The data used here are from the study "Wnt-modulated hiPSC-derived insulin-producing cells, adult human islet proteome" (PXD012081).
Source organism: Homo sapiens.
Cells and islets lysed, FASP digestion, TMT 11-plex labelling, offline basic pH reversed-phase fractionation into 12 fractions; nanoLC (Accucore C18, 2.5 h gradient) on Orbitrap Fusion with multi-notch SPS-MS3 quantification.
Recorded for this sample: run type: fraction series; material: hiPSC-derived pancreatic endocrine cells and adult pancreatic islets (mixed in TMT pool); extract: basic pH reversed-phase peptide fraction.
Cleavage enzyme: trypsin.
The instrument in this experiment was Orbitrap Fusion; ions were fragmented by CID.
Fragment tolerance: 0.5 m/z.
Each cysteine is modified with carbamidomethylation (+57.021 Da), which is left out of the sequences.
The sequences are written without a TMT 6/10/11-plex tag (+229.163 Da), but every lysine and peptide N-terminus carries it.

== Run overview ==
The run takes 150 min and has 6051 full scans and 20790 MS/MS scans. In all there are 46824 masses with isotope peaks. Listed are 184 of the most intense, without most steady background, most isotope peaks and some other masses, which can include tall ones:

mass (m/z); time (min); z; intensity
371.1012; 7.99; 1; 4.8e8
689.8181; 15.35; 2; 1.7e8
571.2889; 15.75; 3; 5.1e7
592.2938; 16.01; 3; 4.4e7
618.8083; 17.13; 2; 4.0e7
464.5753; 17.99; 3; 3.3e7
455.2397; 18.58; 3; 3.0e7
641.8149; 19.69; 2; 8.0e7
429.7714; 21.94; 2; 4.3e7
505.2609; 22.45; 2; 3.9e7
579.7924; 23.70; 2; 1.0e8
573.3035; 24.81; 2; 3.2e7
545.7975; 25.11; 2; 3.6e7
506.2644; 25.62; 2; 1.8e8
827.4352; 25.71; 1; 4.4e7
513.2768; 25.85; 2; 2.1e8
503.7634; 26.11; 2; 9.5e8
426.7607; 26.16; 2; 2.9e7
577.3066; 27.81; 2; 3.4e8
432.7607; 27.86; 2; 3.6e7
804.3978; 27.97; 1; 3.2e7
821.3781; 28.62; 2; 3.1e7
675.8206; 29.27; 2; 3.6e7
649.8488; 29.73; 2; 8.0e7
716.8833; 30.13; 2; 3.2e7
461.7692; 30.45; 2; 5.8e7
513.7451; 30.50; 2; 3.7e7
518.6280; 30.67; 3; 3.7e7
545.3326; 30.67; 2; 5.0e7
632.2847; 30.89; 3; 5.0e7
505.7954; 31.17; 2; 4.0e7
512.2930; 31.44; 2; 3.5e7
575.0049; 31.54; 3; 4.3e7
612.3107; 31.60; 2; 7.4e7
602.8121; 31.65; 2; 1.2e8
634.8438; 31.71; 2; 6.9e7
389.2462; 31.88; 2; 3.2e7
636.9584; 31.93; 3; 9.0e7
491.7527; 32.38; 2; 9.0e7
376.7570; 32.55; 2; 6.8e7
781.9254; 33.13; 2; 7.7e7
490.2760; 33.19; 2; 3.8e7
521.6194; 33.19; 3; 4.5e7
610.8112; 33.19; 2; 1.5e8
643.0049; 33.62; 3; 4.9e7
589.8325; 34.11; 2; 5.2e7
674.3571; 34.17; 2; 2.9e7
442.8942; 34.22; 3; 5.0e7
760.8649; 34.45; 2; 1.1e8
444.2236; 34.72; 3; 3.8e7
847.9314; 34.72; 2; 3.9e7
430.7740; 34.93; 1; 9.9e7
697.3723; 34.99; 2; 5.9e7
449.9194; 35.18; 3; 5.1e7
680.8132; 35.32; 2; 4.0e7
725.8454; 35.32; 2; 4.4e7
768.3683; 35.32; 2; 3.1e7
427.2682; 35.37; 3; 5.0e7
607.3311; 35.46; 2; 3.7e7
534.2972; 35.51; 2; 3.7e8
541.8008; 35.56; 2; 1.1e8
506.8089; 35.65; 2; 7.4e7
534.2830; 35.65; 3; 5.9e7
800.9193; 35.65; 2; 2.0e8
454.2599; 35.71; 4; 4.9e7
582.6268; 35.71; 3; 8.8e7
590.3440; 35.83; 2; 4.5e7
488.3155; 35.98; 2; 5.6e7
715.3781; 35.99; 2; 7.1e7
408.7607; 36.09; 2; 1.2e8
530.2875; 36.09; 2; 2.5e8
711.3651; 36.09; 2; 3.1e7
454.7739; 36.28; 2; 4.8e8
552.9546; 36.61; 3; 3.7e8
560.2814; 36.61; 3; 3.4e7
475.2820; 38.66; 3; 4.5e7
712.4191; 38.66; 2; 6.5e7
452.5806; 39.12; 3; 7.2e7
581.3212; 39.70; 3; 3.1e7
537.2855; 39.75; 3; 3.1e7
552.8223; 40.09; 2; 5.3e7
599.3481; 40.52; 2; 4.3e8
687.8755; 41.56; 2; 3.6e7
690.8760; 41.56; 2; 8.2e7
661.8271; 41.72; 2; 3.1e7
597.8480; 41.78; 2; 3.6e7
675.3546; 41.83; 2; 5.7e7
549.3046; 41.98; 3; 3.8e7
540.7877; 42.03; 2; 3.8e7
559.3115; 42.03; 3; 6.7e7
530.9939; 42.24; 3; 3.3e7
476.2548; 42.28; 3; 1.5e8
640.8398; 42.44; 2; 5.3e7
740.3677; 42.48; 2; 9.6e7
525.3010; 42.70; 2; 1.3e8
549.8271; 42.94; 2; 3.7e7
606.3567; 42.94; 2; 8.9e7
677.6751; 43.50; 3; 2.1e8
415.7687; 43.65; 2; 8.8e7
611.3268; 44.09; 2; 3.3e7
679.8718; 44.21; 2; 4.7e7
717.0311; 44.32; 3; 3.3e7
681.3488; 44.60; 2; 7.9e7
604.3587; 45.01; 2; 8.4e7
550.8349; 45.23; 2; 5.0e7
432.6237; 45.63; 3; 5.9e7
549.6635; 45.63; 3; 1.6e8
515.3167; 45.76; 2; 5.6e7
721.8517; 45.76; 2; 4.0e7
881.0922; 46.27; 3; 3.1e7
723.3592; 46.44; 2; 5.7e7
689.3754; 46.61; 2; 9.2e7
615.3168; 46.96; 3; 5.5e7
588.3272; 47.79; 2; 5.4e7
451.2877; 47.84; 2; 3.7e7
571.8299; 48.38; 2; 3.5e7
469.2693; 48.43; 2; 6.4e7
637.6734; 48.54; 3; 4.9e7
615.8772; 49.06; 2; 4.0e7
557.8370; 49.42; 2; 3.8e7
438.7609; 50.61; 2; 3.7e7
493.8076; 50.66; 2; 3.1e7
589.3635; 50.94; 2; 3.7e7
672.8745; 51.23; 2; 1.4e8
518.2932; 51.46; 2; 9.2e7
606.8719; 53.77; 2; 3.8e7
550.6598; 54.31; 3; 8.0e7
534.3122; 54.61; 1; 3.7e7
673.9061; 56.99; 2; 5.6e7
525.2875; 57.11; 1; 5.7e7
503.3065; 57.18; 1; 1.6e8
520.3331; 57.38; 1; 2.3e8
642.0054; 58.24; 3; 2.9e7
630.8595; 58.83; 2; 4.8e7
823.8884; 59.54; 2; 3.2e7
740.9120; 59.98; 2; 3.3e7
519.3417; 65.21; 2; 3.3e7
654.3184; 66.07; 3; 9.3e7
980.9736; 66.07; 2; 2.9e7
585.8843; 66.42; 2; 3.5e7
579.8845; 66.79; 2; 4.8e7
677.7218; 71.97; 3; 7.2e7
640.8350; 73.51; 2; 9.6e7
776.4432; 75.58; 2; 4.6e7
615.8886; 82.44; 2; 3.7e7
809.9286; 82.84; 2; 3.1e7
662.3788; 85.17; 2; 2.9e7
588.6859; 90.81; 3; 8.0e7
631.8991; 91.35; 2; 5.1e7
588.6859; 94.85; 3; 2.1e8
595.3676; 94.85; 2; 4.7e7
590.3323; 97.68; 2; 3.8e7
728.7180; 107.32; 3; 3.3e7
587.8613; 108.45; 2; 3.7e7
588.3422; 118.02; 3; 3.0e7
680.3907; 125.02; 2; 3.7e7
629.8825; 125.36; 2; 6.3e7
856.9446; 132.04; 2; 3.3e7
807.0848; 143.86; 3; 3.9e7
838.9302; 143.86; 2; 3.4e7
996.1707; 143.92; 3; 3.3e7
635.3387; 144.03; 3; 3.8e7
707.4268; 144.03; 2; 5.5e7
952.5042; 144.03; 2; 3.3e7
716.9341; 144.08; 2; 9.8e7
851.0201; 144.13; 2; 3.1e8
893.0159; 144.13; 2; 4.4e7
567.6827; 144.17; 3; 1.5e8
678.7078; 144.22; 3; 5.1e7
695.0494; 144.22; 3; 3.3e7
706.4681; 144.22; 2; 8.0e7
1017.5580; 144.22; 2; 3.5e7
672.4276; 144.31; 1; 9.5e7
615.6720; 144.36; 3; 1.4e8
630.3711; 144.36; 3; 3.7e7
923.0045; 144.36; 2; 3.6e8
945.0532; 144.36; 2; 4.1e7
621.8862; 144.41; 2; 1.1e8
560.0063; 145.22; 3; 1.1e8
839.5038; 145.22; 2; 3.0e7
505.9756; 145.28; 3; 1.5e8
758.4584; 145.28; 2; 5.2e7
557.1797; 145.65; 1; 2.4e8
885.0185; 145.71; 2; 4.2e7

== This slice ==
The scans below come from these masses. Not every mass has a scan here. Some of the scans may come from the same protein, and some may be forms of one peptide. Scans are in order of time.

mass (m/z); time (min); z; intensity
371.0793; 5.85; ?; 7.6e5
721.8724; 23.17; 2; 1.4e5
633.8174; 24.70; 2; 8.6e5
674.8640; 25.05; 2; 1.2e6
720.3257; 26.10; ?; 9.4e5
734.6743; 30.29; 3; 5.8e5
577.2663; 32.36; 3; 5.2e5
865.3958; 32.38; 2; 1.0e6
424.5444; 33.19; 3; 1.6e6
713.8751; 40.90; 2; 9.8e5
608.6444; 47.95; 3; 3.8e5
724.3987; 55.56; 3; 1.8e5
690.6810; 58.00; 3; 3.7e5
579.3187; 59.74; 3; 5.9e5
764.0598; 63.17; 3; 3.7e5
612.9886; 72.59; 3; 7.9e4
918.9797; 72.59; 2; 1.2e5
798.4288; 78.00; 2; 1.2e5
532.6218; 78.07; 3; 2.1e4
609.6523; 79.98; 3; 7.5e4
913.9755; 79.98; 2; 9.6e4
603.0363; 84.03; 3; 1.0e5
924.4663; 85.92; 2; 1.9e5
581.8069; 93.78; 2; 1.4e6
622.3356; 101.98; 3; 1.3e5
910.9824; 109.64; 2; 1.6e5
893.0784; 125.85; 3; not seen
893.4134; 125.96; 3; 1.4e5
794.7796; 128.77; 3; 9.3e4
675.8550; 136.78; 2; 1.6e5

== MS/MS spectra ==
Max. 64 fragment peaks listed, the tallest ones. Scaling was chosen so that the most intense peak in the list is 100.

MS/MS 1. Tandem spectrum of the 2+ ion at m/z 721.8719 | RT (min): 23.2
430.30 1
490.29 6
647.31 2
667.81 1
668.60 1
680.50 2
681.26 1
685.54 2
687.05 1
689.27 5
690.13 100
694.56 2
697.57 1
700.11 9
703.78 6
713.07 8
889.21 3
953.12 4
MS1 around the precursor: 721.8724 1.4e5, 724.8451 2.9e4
Likeliest peptide: TVTCM[Oxidation]DNK - 90%
Protein: Sushi repeat-containing protein SRPX (SRPX, P78539)
Peak assignments: 490.29 y2, 713.07 p-H2O^2

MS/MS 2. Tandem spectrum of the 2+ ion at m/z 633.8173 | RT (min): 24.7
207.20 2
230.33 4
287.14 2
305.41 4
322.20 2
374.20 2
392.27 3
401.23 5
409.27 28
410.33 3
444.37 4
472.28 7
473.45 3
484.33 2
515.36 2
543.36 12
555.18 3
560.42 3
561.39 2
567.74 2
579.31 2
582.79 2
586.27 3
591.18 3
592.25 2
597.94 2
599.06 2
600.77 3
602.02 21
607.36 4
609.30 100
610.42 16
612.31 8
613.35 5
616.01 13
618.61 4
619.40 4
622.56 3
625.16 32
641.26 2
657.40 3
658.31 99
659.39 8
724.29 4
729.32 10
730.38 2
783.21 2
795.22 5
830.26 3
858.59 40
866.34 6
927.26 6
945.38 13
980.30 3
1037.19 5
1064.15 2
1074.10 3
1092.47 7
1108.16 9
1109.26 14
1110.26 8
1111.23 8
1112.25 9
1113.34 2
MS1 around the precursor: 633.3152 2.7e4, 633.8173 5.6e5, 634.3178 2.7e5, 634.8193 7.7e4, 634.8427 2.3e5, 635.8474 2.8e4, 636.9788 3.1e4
Likeliest peptide: GNAADAESFR - 99%
Protein: Zinc finger protein 483 (ZNF483, Q8TF39)
Peak assignments: 287.14 b1, 322.20 y2, 392.27 y3-NH3, 401.23 b2, 409.27 y3, 410.33 y3 isotope, 444.37 a3, 472.28 b3, 473.45 b3 isotope, 515.36 a4, 543.36 b4, 591.18 y5-H2O, 609.30 y5, 610.42 y5 isotope, 625.16 p-H2O^2, 641.26 b5-NH3, 658.31 b5, 659.39 b5 isotope, 724.29 y6, 729.32 b6, 730.38 b6 isotope, 858.59 b7, 866.34 y8, 945.38 b8, 1092.47 b9

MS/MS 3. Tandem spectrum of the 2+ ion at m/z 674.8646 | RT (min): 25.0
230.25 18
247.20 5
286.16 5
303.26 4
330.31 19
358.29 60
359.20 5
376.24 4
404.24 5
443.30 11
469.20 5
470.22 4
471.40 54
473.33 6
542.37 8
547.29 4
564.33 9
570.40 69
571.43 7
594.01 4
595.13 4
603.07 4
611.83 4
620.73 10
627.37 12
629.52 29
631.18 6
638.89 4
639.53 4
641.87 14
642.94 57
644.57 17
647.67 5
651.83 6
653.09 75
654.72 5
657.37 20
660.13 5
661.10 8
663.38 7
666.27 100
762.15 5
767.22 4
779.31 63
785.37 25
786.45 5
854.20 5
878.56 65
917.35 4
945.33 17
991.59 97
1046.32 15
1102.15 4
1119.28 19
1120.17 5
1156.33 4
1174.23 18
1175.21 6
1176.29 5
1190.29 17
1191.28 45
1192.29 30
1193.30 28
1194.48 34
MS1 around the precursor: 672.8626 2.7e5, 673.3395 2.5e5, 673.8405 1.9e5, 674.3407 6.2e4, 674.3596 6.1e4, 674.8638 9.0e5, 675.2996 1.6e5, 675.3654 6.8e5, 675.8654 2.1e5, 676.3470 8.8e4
Likeliest peptide: QLVTNCTQR - 99%
Protein: G protein-coupled receptor kinase 6 (GRK6, P43250)
Peak assignments: 286.16 y2-NH3, 303.26 y2, 330.31 a1, 358.29 b1, 359.20 b1 isotope, 404.24 y3, 443.30 a2, 471.40 b2, 542.37 a3, 547.29 y4-NH3, 564.33 y4, 570.40 b3, 571.43 b3 isotope, 660.13 y5-H2O, 666.27 p-H2O^2, 779.31 y6, 785.37 b5, 786.45 b5 isotope, 878.56 y7, 945.33 b6, 991.59 y8, 1046.32 b7

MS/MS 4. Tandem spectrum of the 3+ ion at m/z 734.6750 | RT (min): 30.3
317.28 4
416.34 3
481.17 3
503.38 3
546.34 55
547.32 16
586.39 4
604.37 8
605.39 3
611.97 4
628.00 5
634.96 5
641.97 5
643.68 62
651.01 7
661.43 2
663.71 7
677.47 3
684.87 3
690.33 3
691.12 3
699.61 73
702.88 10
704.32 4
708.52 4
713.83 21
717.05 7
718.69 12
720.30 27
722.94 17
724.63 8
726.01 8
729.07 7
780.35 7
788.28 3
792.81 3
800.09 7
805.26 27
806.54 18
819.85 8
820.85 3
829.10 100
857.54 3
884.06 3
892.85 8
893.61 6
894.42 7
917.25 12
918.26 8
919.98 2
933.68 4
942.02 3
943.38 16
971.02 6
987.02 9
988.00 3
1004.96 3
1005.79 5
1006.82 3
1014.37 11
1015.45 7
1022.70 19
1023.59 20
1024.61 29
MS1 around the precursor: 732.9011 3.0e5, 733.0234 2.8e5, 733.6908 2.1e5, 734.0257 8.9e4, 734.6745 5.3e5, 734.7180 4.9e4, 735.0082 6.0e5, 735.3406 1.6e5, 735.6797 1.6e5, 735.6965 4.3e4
Likeliest peptide: SVSTPSEAGSQDSGDGAVGSR and a sodium ion in place of a proton (+21.982 Da), position not fixed by the fragments - 90%
Protein: Cytoplasmic dynein 1 intermediate chain 2 (DYNC1I2, Q13409)
Peak assignments: 317.28 b1, 416.34 b2, 503.38 b3, 546.34 y6, 547.32 y6 isotope, 586.39 b4-H2O, 604.37 b4, 605.39 b4 isotope, 661.43 y7, 699.61 b12^2, 800.09 y17^2, 805.26 y9, 819.85 b15-H2O^2, 829.10 b15^2, 892.85 b17^2, 943.38 y20^2, 1014.37 b20^2

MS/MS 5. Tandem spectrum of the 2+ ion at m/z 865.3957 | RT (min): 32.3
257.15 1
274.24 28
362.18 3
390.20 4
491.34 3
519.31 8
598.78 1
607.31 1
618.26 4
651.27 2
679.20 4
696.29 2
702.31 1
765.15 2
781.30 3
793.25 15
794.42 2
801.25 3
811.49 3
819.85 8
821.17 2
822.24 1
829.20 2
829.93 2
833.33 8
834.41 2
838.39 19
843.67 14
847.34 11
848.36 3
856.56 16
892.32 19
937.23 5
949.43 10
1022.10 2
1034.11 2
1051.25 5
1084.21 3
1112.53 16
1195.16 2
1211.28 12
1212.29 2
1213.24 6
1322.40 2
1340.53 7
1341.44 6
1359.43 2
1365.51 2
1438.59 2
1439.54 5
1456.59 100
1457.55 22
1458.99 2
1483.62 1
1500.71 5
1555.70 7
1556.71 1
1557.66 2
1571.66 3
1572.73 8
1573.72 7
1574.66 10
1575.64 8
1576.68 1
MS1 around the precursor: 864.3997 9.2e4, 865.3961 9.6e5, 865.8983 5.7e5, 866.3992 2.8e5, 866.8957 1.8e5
Likeliest peptide: CECNVGYTQDVR - 99%
Protein: Fibrillin-3 (FBN3, Q75N90)
Peak assignments: 274.24 y2, 362.18 a1, 390.20 b1, 491.34 a2, 519.31 b2, 618.26 y5, 651.27 a3, 679.20 b3, 781.30 y6, 793.25 b4, 794.42 b4 isotope, 838.39 y7, 856.56 p-H2O^2, 892.32 b5, 949.43 b6, 1112.53 b7, 1211.28 y10, 1212.29 y10 isotope, 1340.53 y11, 1438.59 b10-H2O, 1439.54 b10-NH3, 1456.59 b10, 1457.55 b10 isotope, 1555.70 b11, 1556.71 b11 isotope

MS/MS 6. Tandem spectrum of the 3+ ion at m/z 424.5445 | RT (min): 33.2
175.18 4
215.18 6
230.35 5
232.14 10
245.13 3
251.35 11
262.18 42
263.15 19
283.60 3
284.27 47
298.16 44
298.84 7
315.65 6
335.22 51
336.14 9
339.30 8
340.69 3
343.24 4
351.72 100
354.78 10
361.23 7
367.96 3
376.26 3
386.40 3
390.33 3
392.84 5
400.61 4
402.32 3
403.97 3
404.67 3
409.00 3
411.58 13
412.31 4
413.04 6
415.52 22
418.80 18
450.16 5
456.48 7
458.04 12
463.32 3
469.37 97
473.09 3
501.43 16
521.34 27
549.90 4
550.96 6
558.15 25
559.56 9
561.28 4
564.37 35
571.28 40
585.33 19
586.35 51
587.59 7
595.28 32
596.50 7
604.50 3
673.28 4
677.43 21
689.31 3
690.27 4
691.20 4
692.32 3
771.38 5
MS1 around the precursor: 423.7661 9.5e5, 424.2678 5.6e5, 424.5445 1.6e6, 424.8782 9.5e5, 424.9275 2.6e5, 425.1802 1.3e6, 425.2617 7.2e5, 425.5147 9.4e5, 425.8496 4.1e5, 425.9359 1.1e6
Likeliest peptide: MPHINDCR - 99%
Protein: Ribosomal biogenesis protein LAS1L (LAS1L, Q9Y4W2)
Peak assignments: 175.18 y1, 298.16 b3^2, 335.22 y2, 339.30 y5^2, 354.78 b4^2, 361.23 b1, 411.58 b5^2, 418.80 p-H2O^3, 450.16 y3, 469.37 b6^2, 564.37 y4, 595.28 b3, 677.43 y5

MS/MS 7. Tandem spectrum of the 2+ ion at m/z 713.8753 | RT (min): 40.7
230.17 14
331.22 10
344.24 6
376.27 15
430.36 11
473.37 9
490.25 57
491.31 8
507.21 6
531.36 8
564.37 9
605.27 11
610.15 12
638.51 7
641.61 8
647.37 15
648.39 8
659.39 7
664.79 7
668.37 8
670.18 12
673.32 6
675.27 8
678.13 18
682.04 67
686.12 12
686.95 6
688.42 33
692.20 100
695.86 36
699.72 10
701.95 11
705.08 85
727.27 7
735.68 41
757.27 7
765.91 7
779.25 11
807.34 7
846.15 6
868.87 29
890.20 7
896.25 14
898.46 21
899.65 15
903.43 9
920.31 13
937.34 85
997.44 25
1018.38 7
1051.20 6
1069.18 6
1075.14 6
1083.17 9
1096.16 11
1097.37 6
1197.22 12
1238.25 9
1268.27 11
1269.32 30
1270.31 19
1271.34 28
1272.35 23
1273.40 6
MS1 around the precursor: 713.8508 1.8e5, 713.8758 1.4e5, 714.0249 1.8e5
Likeliest peptide: TVTCMDNK - 99%
Protein: Sushi repeat-containing protein SRPX (SRPX, P78539)
Peak assignments: 331.22 b1, 376.27 y1, 430.36 b2, 490.25 y2, 491.31 y2 isotope, 531.36 b3, 605.27 y3, 673.32 b4-H2O, 705.08 p-H2O^2, 896.25 y5, 937.34 b6, 997.44 y6

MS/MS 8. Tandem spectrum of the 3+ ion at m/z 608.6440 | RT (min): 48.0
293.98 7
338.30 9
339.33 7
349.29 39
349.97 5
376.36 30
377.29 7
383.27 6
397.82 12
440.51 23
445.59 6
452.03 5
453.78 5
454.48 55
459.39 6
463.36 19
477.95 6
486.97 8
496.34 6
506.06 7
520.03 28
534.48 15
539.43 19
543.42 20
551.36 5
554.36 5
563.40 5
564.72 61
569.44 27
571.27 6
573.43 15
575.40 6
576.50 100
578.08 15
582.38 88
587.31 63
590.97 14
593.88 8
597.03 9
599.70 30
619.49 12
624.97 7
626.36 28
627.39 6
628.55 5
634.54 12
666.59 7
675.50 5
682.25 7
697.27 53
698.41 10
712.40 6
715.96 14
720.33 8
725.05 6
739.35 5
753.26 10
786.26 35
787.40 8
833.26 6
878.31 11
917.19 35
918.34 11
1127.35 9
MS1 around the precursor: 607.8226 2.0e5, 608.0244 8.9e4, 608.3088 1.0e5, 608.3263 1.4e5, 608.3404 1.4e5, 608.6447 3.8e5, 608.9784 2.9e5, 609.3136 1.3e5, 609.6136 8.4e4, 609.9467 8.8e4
Likeliest peptide: DSHQPIMCSYK - 99%
Protein: Isoform 2 of Cytoplasmic phosphatidylinositol transfer protein 1 (PITPNC1, Q9UKF7-2) (or a close relative)
Peak assignments: 349.29 b4^2, 376.36 y1, 377.29 y1 isotope, 397.82 b5^2, 454.48 b6^2, 520.03 b7^2, 539.43 y2, 551.36 b3-H2O, 564.72 y7^2, 569.44 b3, 590.97 b8-H2O^2, 599.70 b8^2, 619.49 y8-H2O^2, 626.36 y3, 627.39 y3 isotope, 634.54 b9-H2O^2, 697.27 b4 or y9^2, 715.96 b10-H2O^2, 725.05 b10^2, 786.26 y4, 787.40 y4 isotope, 917.19 y5, 918.34 y5 isotope, 1127.35 y7

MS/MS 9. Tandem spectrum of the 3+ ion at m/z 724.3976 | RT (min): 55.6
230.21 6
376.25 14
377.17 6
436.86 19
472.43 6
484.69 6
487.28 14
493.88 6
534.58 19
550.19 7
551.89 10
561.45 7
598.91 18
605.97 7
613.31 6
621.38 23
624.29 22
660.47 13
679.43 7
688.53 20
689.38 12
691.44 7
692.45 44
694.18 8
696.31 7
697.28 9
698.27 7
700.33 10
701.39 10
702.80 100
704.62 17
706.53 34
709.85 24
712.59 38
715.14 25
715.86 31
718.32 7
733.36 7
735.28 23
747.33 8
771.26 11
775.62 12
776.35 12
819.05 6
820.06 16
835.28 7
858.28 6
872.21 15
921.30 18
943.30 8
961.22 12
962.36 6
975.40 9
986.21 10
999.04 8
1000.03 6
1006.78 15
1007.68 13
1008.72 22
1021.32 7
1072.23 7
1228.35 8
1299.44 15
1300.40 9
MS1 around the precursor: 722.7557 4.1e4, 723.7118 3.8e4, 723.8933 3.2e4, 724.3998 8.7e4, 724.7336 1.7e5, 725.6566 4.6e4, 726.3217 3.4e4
Likeliest peptide: VAVNSASQLEAHNSGTK - 99%
Protein: Zinc finger protein 385D (ZNF385D, Q9H6B1)
Peak assignments: 376.25 y1, 436.86 y6^2, 472.43 y7^2, 484.69 b8-H2O^2, 493.88 b8^2, 550.19 b9^2, 605.97 b10-H2O^2, 613.31 b4, 621.38 y4, 700.33 b5, 709.85 b12-H2O^2, 735.28 y5, 771.26 b6, 776.35 b13^2, 858.28 b7, 872.21 y6, 943.30 y7, 1299.44 b11, 1300.40 b11 isotope

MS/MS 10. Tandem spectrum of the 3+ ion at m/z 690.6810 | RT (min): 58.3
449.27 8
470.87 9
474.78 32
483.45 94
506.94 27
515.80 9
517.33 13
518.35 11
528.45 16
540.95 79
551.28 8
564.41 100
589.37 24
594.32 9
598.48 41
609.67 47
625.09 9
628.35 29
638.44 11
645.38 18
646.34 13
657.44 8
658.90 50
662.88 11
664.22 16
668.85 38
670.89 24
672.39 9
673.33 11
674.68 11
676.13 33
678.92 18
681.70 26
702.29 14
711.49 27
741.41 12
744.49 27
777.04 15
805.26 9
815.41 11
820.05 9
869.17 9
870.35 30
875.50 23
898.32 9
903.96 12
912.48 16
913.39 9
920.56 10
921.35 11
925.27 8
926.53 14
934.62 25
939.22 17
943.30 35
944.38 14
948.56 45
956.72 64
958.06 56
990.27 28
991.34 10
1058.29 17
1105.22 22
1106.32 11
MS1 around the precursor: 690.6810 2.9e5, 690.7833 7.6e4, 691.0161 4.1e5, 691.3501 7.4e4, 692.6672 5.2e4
Likeliest peptide: TSVQTEDDQLIAGQSAR plus a sodium ion in place of a proton (+21.982 Da), site not determined - 90%
Protein: Catenin alpha-1 (CTNNA1, P35221) (or a close relative)
Peak assignments: 517.33 b3, 540.95 y10^2, 564.41 b8^2, 589.37 y6 or y11-H2O^2, 598.48 y11^2, 628.35 b9^2 or b4-NH3, 645.38 b4, 662.88 y12^2, 702.29 y7, 741.41 b11^2, 805.26 b13^2, 815.41 y8, 870.35 y16^2, 875.50 b6, 925.27 y9-H2O, 943.30 y9, 944.38 y9 isotope, 948.56 b16^2, 990.27 b7, 991.34 b7 isotope

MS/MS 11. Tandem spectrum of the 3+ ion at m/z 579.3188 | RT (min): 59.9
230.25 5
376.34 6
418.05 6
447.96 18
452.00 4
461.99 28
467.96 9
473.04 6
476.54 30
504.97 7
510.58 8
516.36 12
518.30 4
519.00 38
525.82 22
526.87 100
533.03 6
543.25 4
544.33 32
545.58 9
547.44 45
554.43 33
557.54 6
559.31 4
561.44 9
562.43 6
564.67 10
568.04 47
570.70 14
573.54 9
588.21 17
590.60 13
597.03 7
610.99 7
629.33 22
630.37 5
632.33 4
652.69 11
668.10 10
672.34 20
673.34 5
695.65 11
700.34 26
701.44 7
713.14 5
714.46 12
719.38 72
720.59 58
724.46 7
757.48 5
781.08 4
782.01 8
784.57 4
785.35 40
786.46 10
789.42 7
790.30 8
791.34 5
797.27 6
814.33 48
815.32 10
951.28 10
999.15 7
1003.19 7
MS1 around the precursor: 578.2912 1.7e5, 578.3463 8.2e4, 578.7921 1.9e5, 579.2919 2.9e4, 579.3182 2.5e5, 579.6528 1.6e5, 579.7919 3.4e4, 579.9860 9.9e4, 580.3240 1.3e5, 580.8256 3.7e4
Likeliest peptide: AQDQLHNALNLNR - 99%
Protein: BBSome complex member BBS4 (BBS4, Q96RK4)
Peak assignments: 461.99 b6^2, 476.54 y8^2, 516.36 y4, 519.00 b7^2, 533.03 y9^2, 544.33 b3, 554.43 b8^2, 573.54 p-H2O^3, 597.03 y10^2, 610.99 b9^2, 629.33 y5, 630.37 y5 isotope, 668.10 b10^2, 672.34 b4, 673.34 b4 isotope, 700.34 y6, 701.44 y6 isotope, 724.46 b11^2, 785.35 b5, 786.46 b5 isotope, 814.33 y7, 815.32 y7 isotope, 951.28 y8

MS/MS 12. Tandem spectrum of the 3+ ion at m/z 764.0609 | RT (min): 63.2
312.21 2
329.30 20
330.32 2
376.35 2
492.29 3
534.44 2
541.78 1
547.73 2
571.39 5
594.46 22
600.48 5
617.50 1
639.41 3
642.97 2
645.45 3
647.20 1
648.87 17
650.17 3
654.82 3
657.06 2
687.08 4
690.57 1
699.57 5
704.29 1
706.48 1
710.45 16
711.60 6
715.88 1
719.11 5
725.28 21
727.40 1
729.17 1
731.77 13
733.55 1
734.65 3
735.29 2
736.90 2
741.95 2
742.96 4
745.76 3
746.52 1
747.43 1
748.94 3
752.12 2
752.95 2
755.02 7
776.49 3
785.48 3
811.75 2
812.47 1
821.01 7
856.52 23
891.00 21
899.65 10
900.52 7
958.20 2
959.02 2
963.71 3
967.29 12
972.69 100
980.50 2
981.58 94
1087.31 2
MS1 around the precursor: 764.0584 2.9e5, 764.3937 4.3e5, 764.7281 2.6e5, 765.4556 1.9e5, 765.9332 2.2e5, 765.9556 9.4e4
Likeliest peptide: DKNNHCGIATAASYPNV - 95%
Protein: Cathepsin L2 (CTSV, O60911)
Peak assignments: 329.30 y3, 492.29 y4, 594.46 b13-H2O^3, 648.87 b14-H2O^3, 650.17 y6, 699.57 b8^2, 725.28 b16^3, 785.48 b10^2, 821.01 b11^2, 856.52 b12^2, 891.00 b13-H2O^2, 972.69 b14-H2O^2, 981.58 b14^2, 1087.31 b16^2

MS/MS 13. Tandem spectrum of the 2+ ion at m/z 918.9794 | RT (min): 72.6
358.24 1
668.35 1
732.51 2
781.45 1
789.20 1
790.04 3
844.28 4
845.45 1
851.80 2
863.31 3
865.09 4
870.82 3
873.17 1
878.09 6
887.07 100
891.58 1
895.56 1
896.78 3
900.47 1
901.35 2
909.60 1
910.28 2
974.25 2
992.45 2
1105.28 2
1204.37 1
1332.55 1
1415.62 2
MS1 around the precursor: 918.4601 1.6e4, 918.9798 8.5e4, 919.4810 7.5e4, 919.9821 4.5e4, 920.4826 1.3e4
Likeliest peptide: QM[Oxidation]QVLETCVATVGR - 90%
Protein: Large ribosomal subunit protein uL2m (MRPL2, Q5T653)
Peak assignments: 863.31 y8, 1105.28 y10

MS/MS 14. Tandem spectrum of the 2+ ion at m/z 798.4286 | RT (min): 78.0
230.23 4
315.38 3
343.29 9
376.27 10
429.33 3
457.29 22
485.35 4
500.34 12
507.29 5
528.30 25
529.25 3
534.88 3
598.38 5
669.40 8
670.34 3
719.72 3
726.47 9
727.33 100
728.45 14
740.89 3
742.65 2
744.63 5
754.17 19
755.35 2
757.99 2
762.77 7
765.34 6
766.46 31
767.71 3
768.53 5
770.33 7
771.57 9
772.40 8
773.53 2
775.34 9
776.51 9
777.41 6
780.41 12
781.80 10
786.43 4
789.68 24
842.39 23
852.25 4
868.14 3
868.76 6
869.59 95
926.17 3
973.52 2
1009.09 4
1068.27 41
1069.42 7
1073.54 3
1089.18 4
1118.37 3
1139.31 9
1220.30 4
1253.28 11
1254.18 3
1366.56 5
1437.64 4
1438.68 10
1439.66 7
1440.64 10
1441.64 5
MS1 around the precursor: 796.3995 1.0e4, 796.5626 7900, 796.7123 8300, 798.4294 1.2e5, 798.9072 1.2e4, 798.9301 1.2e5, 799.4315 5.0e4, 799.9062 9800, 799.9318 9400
Likeliest peptide: LNAPEN[Deamidated]GYMK - 99%
Protein: Sushi repeat-containing protein SRPX (SRPX, P78539)
Peak assignments: 315.38 a1, 343.29 b1, 376.27 y1, 429.33 a2, 457.29 b2, 500.34 a3, 507.29 y2, 528.30 b3, 529.25 b3 isotope, 534.88 y7^2, 726.47 a5, 727.33 y4, 728.45 y4 isotope, 754.17 b5, 755.35 b5 isotope, 789.68 p-H2O^2, 842.39 y5, 852.25 b6-NH3, 869.59 b6, 1068.27 y7, 1069.42 y7 isotope, 1139.31 y8, 1253.28 y9, 1254.18 y9 isotope

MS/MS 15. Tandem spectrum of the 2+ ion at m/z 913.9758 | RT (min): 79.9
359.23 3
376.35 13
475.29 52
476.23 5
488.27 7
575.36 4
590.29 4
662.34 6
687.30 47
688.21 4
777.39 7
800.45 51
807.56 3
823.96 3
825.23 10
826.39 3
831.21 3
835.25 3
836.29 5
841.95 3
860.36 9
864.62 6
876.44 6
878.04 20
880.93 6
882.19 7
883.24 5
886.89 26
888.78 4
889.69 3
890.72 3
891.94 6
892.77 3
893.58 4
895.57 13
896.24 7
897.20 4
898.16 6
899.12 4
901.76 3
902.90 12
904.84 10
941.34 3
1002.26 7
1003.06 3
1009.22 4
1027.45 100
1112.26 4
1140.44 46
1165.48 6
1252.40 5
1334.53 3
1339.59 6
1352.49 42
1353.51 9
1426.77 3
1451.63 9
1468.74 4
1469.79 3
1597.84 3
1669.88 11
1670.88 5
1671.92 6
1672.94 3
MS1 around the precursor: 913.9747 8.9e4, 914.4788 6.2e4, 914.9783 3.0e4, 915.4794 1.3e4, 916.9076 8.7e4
Likeliest peptide: EESSYSDIPDVK - 99%
Protein: Volume-regulated anion channel subunit LRRC8A (LRRC8A, Q8IWT6)
Peak assignments: 376.35 y1, 475.29 y2, 476.23 y2 isotope, 488.27 b2, 575.36 b3, 590.29 y3, 662.34 b4, 687.30 y4, 688.21 y4 isotope, 800.45 y5, 825.23 b5, 826.39 b5 isotope, 904.84 p-H2O^2, 1009.22 b7-H2O, 1027.45 b7, 1140.44 b8, 1165.48 y8, 1334.53 b10-H2O, 1339.59 y10, 1352.49 b10, 1353.51 b10 isotope, 1451.63 b11, 1468.74 y11, 1469.79 y11 isotope

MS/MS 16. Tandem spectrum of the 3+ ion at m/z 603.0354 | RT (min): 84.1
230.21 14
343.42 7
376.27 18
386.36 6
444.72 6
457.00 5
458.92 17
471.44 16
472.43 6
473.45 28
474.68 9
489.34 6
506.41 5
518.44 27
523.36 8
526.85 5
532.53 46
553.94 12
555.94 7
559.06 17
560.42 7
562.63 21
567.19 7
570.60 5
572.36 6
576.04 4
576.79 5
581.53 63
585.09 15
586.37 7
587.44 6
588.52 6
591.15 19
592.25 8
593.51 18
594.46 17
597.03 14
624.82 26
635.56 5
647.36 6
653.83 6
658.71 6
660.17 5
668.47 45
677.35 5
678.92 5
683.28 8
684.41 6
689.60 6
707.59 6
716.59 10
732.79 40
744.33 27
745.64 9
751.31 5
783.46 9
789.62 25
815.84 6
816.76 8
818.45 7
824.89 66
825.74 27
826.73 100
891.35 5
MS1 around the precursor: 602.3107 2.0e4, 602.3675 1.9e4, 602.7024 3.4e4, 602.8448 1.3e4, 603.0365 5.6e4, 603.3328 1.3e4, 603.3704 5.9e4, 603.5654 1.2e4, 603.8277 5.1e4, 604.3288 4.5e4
Likeliest peptide: ISEKFPSSPK - 99%
Protein: Eukaryotic translation initiation factor 2-alpha kinase 3 (EIF2AK3, Q9NZJ5)
Peak assignments: 376.27 y1, 458.92 b4^2, 473.45 y2, 523.36 b5-H2O^2, 532.53 b5^2, 560.42 y3, 597.03 p-H2O^3, 624.82 y7^2 or b7^2, 647.36 y4, 689.60 y8^2, 716.59 b9^2, 732.79 y9^2, 744.33 y5, 891.35 y6

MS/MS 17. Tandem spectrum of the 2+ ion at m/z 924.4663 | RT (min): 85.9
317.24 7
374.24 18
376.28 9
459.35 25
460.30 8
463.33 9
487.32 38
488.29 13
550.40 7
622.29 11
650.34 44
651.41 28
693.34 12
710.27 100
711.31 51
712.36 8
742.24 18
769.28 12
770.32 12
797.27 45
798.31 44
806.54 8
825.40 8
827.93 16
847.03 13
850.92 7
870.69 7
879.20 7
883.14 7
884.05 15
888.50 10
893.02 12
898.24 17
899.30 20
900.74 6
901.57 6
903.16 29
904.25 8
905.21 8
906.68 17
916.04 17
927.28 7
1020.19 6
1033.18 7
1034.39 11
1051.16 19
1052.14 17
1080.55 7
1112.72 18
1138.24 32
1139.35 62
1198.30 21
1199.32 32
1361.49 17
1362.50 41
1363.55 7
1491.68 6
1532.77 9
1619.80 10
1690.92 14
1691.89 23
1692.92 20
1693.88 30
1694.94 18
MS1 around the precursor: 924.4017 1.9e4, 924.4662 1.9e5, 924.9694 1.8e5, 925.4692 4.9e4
Likeliest peptide: SGIYFEPDCSSK - 99%
Protein: Cathepsin L2 (CTSV, O60911)
Peak assignments: 317.24 b1, 374.24 b2, 376.28 y1, 459.35 a3, 463.33 y2, 487.32 b3, 488.29 b3 isotope, 550.40 y3, 622.29 a4, 650.34 b4, 710.27 y4, 711.31 y4 isotope, 769.28 a5, 797.27 b5, 825.40 y5, 1033.18 y7-H2O, 1034.39 y7-NH3, 1051.16 y7, 1138.24 b8, 1198.30 y8, 1361.49 y9

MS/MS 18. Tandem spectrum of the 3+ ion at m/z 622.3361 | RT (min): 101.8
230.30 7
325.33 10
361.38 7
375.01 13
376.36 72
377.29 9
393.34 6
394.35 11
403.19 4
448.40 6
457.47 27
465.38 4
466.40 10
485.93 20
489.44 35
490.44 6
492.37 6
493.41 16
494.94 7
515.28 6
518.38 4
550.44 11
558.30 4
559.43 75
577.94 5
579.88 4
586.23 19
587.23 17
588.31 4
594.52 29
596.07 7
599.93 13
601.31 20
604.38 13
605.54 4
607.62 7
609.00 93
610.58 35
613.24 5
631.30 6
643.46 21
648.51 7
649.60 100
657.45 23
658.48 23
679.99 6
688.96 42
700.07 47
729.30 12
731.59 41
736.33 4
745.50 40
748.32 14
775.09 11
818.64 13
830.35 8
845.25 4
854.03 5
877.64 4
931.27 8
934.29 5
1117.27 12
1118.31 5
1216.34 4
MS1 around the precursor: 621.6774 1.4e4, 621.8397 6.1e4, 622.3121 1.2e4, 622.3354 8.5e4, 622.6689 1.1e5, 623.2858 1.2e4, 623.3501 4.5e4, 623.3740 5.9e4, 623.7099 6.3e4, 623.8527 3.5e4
Likeliest peptide: MPAAETTGEVCLK - 99%
Protein: von Willebrand factor A domain-containing protein 5A (VWA5A, O00534)
Peak assignments: 325.33 y3^2, 361.38 b1, 375.01 y4^2, 376.36 y1, 377.29 y1 isotope, 457.47 b7-H2O^2, 466.40 b7^2, 485.93 b8-H2O^2, 489.44 y2, 490.44 y2 isotope, 494.94 b8^2, 518.38 y7^2, 550.44 b9-H2O^2, 559.43 b9^2, 599.93 b10-H2O^2, 609.00 b10^2, 649.60 y3, 679.99 b11-H2O^2, 688.96 b11^2, 729.30 b5, 745.50 b12^2, 748.32 y4, 830.35 b6, 877.64 y5

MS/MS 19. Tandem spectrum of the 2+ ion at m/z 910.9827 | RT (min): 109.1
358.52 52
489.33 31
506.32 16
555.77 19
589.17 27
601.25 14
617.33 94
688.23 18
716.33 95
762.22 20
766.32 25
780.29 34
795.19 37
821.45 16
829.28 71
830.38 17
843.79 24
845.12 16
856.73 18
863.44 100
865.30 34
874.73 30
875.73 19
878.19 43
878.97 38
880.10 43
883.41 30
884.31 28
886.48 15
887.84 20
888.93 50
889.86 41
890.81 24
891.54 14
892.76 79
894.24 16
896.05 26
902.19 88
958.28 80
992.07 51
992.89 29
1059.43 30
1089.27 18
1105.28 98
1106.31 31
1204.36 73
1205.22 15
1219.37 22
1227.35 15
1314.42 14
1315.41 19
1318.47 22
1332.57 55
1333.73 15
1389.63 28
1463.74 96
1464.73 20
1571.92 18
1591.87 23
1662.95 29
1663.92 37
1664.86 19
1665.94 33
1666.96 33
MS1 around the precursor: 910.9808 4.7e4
Likeliest peptide: QMQVLETCVATVGR - 99%
Protein: Large ribosomal subunit protein uL2m (MRPL2, Q5T653)
Peak assignments: 489.33 b2, 589.17 a3, 617.33 b3, 688.23 a4, 716.33 b4, 762.22 y7, 829.28 b5, 830.38 b5 isotope, 863.44 y8, 902.19 p-H2O^2, 958.28 b6, 1059.43 b7, 1105.28 y10, 1106.31 y10 isotope, 1204.36 y11, 1205.22 y11 isotope, 1219.37 b8, 1318.47 b9, 1332.57 y12, 1333.73 y12 isotope, 1389.63 b10, 1463.74 y13, 1464.73 y13 isotope

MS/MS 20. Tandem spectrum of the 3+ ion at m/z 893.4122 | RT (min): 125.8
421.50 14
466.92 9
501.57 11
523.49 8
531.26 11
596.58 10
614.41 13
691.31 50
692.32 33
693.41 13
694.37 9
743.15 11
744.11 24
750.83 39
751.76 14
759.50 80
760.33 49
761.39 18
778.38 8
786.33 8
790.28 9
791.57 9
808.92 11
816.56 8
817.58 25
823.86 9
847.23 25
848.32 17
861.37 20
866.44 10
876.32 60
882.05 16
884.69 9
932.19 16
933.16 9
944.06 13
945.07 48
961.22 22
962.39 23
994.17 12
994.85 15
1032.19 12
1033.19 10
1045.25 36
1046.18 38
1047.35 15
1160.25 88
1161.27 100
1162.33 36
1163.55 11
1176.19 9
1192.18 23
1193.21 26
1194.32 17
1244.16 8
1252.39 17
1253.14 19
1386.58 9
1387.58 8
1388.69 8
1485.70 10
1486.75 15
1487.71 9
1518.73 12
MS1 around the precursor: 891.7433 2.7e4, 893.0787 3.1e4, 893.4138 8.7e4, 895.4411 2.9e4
Likeliest peptide: DINECALDPEVCANGVCENLR with an M+1 precursor - 60% / DINECALDPEVCAN[Deamidated]GVCENLR - 35%
Either deamidation, or the instrument picked a heavier isotope.
Protein: Fibrillin-3 (FBN3, Q75N90)
Peak assignments (best match): 531.26 y4, 596.58 y10^2, 691.31 y5, 743.15 b11^2, 759.50 y13^2, 790.28 y6, 816.56 y14^2, 847.23 y7, 848.32 y7 isotope, 861.37 b5, 932.19 b6, 933.16 b6 isotope, 961.22 y8, 994.17 b16^2, 1032.19 y9, 1033.19 y9 isotope, 1045.25 b7, 1160.25 b8, 1192.18 y10, 1252.39 b20^2, 1386.58 b10, 1387.58 b10 isotope, 1485.70 b11

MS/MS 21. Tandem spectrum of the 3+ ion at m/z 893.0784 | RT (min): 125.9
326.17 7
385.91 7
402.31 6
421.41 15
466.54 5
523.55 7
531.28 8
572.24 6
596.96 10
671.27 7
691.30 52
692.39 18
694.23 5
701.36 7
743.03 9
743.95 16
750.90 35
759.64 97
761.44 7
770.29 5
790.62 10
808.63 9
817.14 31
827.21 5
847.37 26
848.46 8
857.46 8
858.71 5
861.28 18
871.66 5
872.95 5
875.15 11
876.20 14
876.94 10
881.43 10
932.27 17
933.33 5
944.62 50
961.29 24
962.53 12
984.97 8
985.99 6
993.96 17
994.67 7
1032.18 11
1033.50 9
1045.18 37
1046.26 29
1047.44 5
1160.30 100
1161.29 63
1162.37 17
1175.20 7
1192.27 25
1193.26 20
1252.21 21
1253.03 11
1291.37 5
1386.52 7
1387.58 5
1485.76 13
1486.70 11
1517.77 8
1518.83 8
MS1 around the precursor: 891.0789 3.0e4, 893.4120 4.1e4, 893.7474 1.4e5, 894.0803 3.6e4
Likeliest peptide: DINECALDPEVCANGVCENLR - 99%
Protein: Fibrillin-3 (FBN3, Q75N90)
Peak assignments: 402.31 y3, 531.28 y4, 572.24 b3, 596.96 y10^2, 691.30 y5, 692.39 y5 isotope, 701.36 b4, 743.03 b11^2, 759.64 y13^2, 817.14 y14^2, 847.37 y7, 848.46 y7 isotope, 858.71 b13^2, 861.28 b5, 932.27 b6, 933.33 b6 isotope, 944.62 b15^2, 961.29 y8, 984.97 b16-H2O^2, 993.96 b16^2, 1032.18 y9, 1045.18 b7, 1046.26 b7 isotope, 1160.30 b8, 1161.29 b8 isotope, 1192.27 y10, 1193.26 y10 isotope, 1252.21 b20^2, 1291.37 y11, 1386.52 b10, 1387.58 b10 isotope, 1485.76 b11, 1486.70 b11 isotope, 1517.77 y13, 1518.83 y13 isotope

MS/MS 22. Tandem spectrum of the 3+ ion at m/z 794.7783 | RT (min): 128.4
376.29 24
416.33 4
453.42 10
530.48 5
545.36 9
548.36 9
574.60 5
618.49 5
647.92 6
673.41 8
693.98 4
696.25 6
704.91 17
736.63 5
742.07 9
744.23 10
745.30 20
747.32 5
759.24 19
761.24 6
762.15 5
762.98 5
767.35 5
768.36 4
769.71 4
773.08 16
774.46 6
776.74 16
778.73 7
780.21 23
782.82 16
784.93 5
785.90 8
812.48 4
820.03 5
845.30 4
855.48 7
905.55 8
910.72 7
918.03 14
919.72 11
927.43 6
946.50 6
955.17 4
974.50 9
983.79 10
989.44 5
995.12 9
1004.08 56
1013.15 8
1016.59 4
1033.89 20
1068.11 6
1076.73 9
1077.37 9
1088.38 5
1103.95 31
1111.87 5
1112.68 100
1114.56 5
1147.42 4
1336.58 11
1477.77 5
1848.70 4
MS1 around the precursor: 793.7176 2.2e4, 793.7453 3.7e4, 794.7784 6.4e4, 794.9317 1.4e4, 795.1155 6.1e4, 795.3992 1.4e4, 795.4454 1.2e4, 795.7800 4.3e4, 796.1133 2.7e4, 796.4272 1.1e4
Likeliest peptide: SVEQATENFLEKGDK - 99%
Protein: Catenin alpha-1 (CTNNA1, P35221)
Peak assignments: 376.29 y1, 416.33 b2, 453.42 y4^2, 545.36 b3, 548.36 y3, 574.60 y6^2, 618.49 b9^2, 647.92 y7^2, 673.41 b4, 704.91 y8^2, 769.71 y9^2, 820.03 y10^2, 855.48 y11^2, 905.55 y4, 918.03 b12^2, 919.72 y12^2, 974.50 b7, 995.12 b14-H2O^2, 1004.08 b14^2, 1016.59 y5-H2O, 1033.89 y14^2, 1477.77 b11

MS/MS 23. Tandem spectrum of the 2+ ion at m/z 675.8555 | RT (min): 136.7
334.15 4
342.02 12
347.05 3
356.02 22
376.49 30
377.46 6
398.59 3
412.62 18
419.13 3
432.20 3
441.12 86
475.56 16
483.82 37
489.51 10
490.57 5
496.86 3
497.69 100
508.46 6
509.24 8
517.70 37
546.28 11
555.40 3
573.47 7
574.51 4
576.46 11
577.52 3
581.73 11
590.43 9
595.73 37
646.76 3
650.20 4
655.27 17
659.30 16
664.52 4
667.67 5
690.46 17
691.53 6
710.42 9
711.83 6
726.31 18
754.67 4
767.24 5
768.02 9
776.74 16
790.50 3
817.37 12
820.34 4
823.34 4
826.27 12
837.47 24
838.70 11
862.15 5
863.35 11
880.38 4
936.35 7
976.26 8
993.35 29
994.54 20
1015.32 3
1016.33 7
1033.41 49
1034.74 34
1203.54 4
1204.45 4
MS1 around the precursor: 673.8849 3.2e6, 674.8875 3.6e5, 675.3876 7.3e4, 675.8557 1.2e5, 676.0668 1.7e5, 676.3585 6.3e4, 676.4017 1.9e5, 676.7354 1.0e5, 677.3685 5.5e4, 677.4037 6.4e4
Likeliest peptide: no reliable match

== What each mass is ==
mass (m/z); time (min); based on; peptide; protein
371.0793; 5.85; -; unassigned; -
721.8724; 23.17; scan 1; TVTCM[Oxidation]DNK; SRPX
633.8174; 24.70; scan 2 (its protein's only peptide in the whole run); GNAADAESFR; ZNF483 (rests on one peptide)
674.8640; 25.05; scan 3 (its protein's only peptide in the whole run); QLVTNCTQR; GRK6 (rests on one peptide)
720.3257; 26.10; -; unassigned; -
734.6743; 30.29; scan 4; SVSTPSEAGSQDSGDGAVGSR + a sodium ion in place of a proton (+21.982 Da) (site open); DYNC1I2
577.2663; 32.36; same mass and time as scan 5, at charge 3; CECNVGYTQDVR; FBN3
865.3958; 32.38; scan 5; CECNVGYTQDVR; FBN3
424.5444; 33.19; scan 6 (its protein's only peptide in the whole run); MPHINDCR; LAS1L (rests on one peptide)
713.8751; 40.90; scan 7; TVTCMDNK; SRPX
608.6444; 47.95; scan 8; DSHQPIMCSYK; PITPNC1 (or a close relative)
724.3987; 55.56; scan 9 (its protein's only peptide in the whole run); VAVNSASQLEAHNSGTK; ZNF385D (rests on one peptide)
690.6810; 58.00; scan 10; TSVQTEDDQLIAGQSAR with a sodium ion in place of a proton (+21.982 Da) (unlocalised); CTNNA1 (or a close relative)
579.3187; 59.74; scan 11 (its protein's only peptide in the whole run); AQDQLHNALNLNR; BBS4 (rests on one peptide)
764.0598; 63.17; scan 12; DKNNHCGIATAASYPNV; CTSV
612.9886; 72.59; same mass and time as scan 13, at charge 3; QM[Oxidation]QVLETCVATVGR; MRPL2
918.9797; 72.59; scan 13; QM[Oxidation]QVLETCVATVGR; MRPL2
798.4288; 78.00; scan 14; LNAPEN[Deamidated]GYMK; SRPX
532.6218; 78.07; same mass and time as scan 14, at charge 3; LNAPEN[Deamidated]GYMK; SRPX
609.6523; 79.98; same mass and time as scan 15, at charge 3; EESSYSDIPDVK; LRRC8A
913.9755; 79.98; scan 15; EESSYSDIPDVK; LRRC8A
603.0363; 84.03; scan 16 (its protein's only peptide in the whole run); ISEKFPSSPK; EIF2AK3 (rests on one peptide)
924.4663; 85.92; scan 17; SGIYFEPDCSSK; CTSV
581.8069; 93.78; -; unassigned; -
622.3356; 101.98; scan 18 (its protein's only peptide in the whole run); MPAAETTGEVCLK; VWA5A (rests on one peptide)
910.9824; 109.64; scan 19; QMQVLETCVATVGR; MRPL2
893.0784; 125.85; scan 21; DINECALDPEVCANGVCENLR; FBN3
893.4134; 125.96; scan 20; DINECALDPEVCANGVCENLR with an M+1 precursor (uncertain); FBN3
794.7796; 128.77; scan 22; SVEQATENFLEKGDK; CTNNA1
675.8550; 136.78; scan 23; unassigned; -

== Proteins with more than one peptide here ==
- Scans 1, 7 and 14: 2 peptides of Sushi repeat-containing protein SRPX (SRPX, P78539). These scans cover residues 158-165 and 265-274 of its 464 residues.
- Scans 5, 20 and 21: 2 peptides of Fibrillin-3 (FBN3, Q75N90). These scans cover residues 433-444 and 682-702 of its 2809 residues.
- Scans 10 and 22: 2 peptides of Catenin alpha-1 (CTNNA1, P35221). These scans cover residues 64-78 and 654-670 of its 906 residues. 1 of the peptides could also come from a close relative.
- Scans 12 and 17: 2 peptides of Cathepsin L2 (CTSV, O60911). These scans cover residues 262-273 and 318-334 of its 334 residues.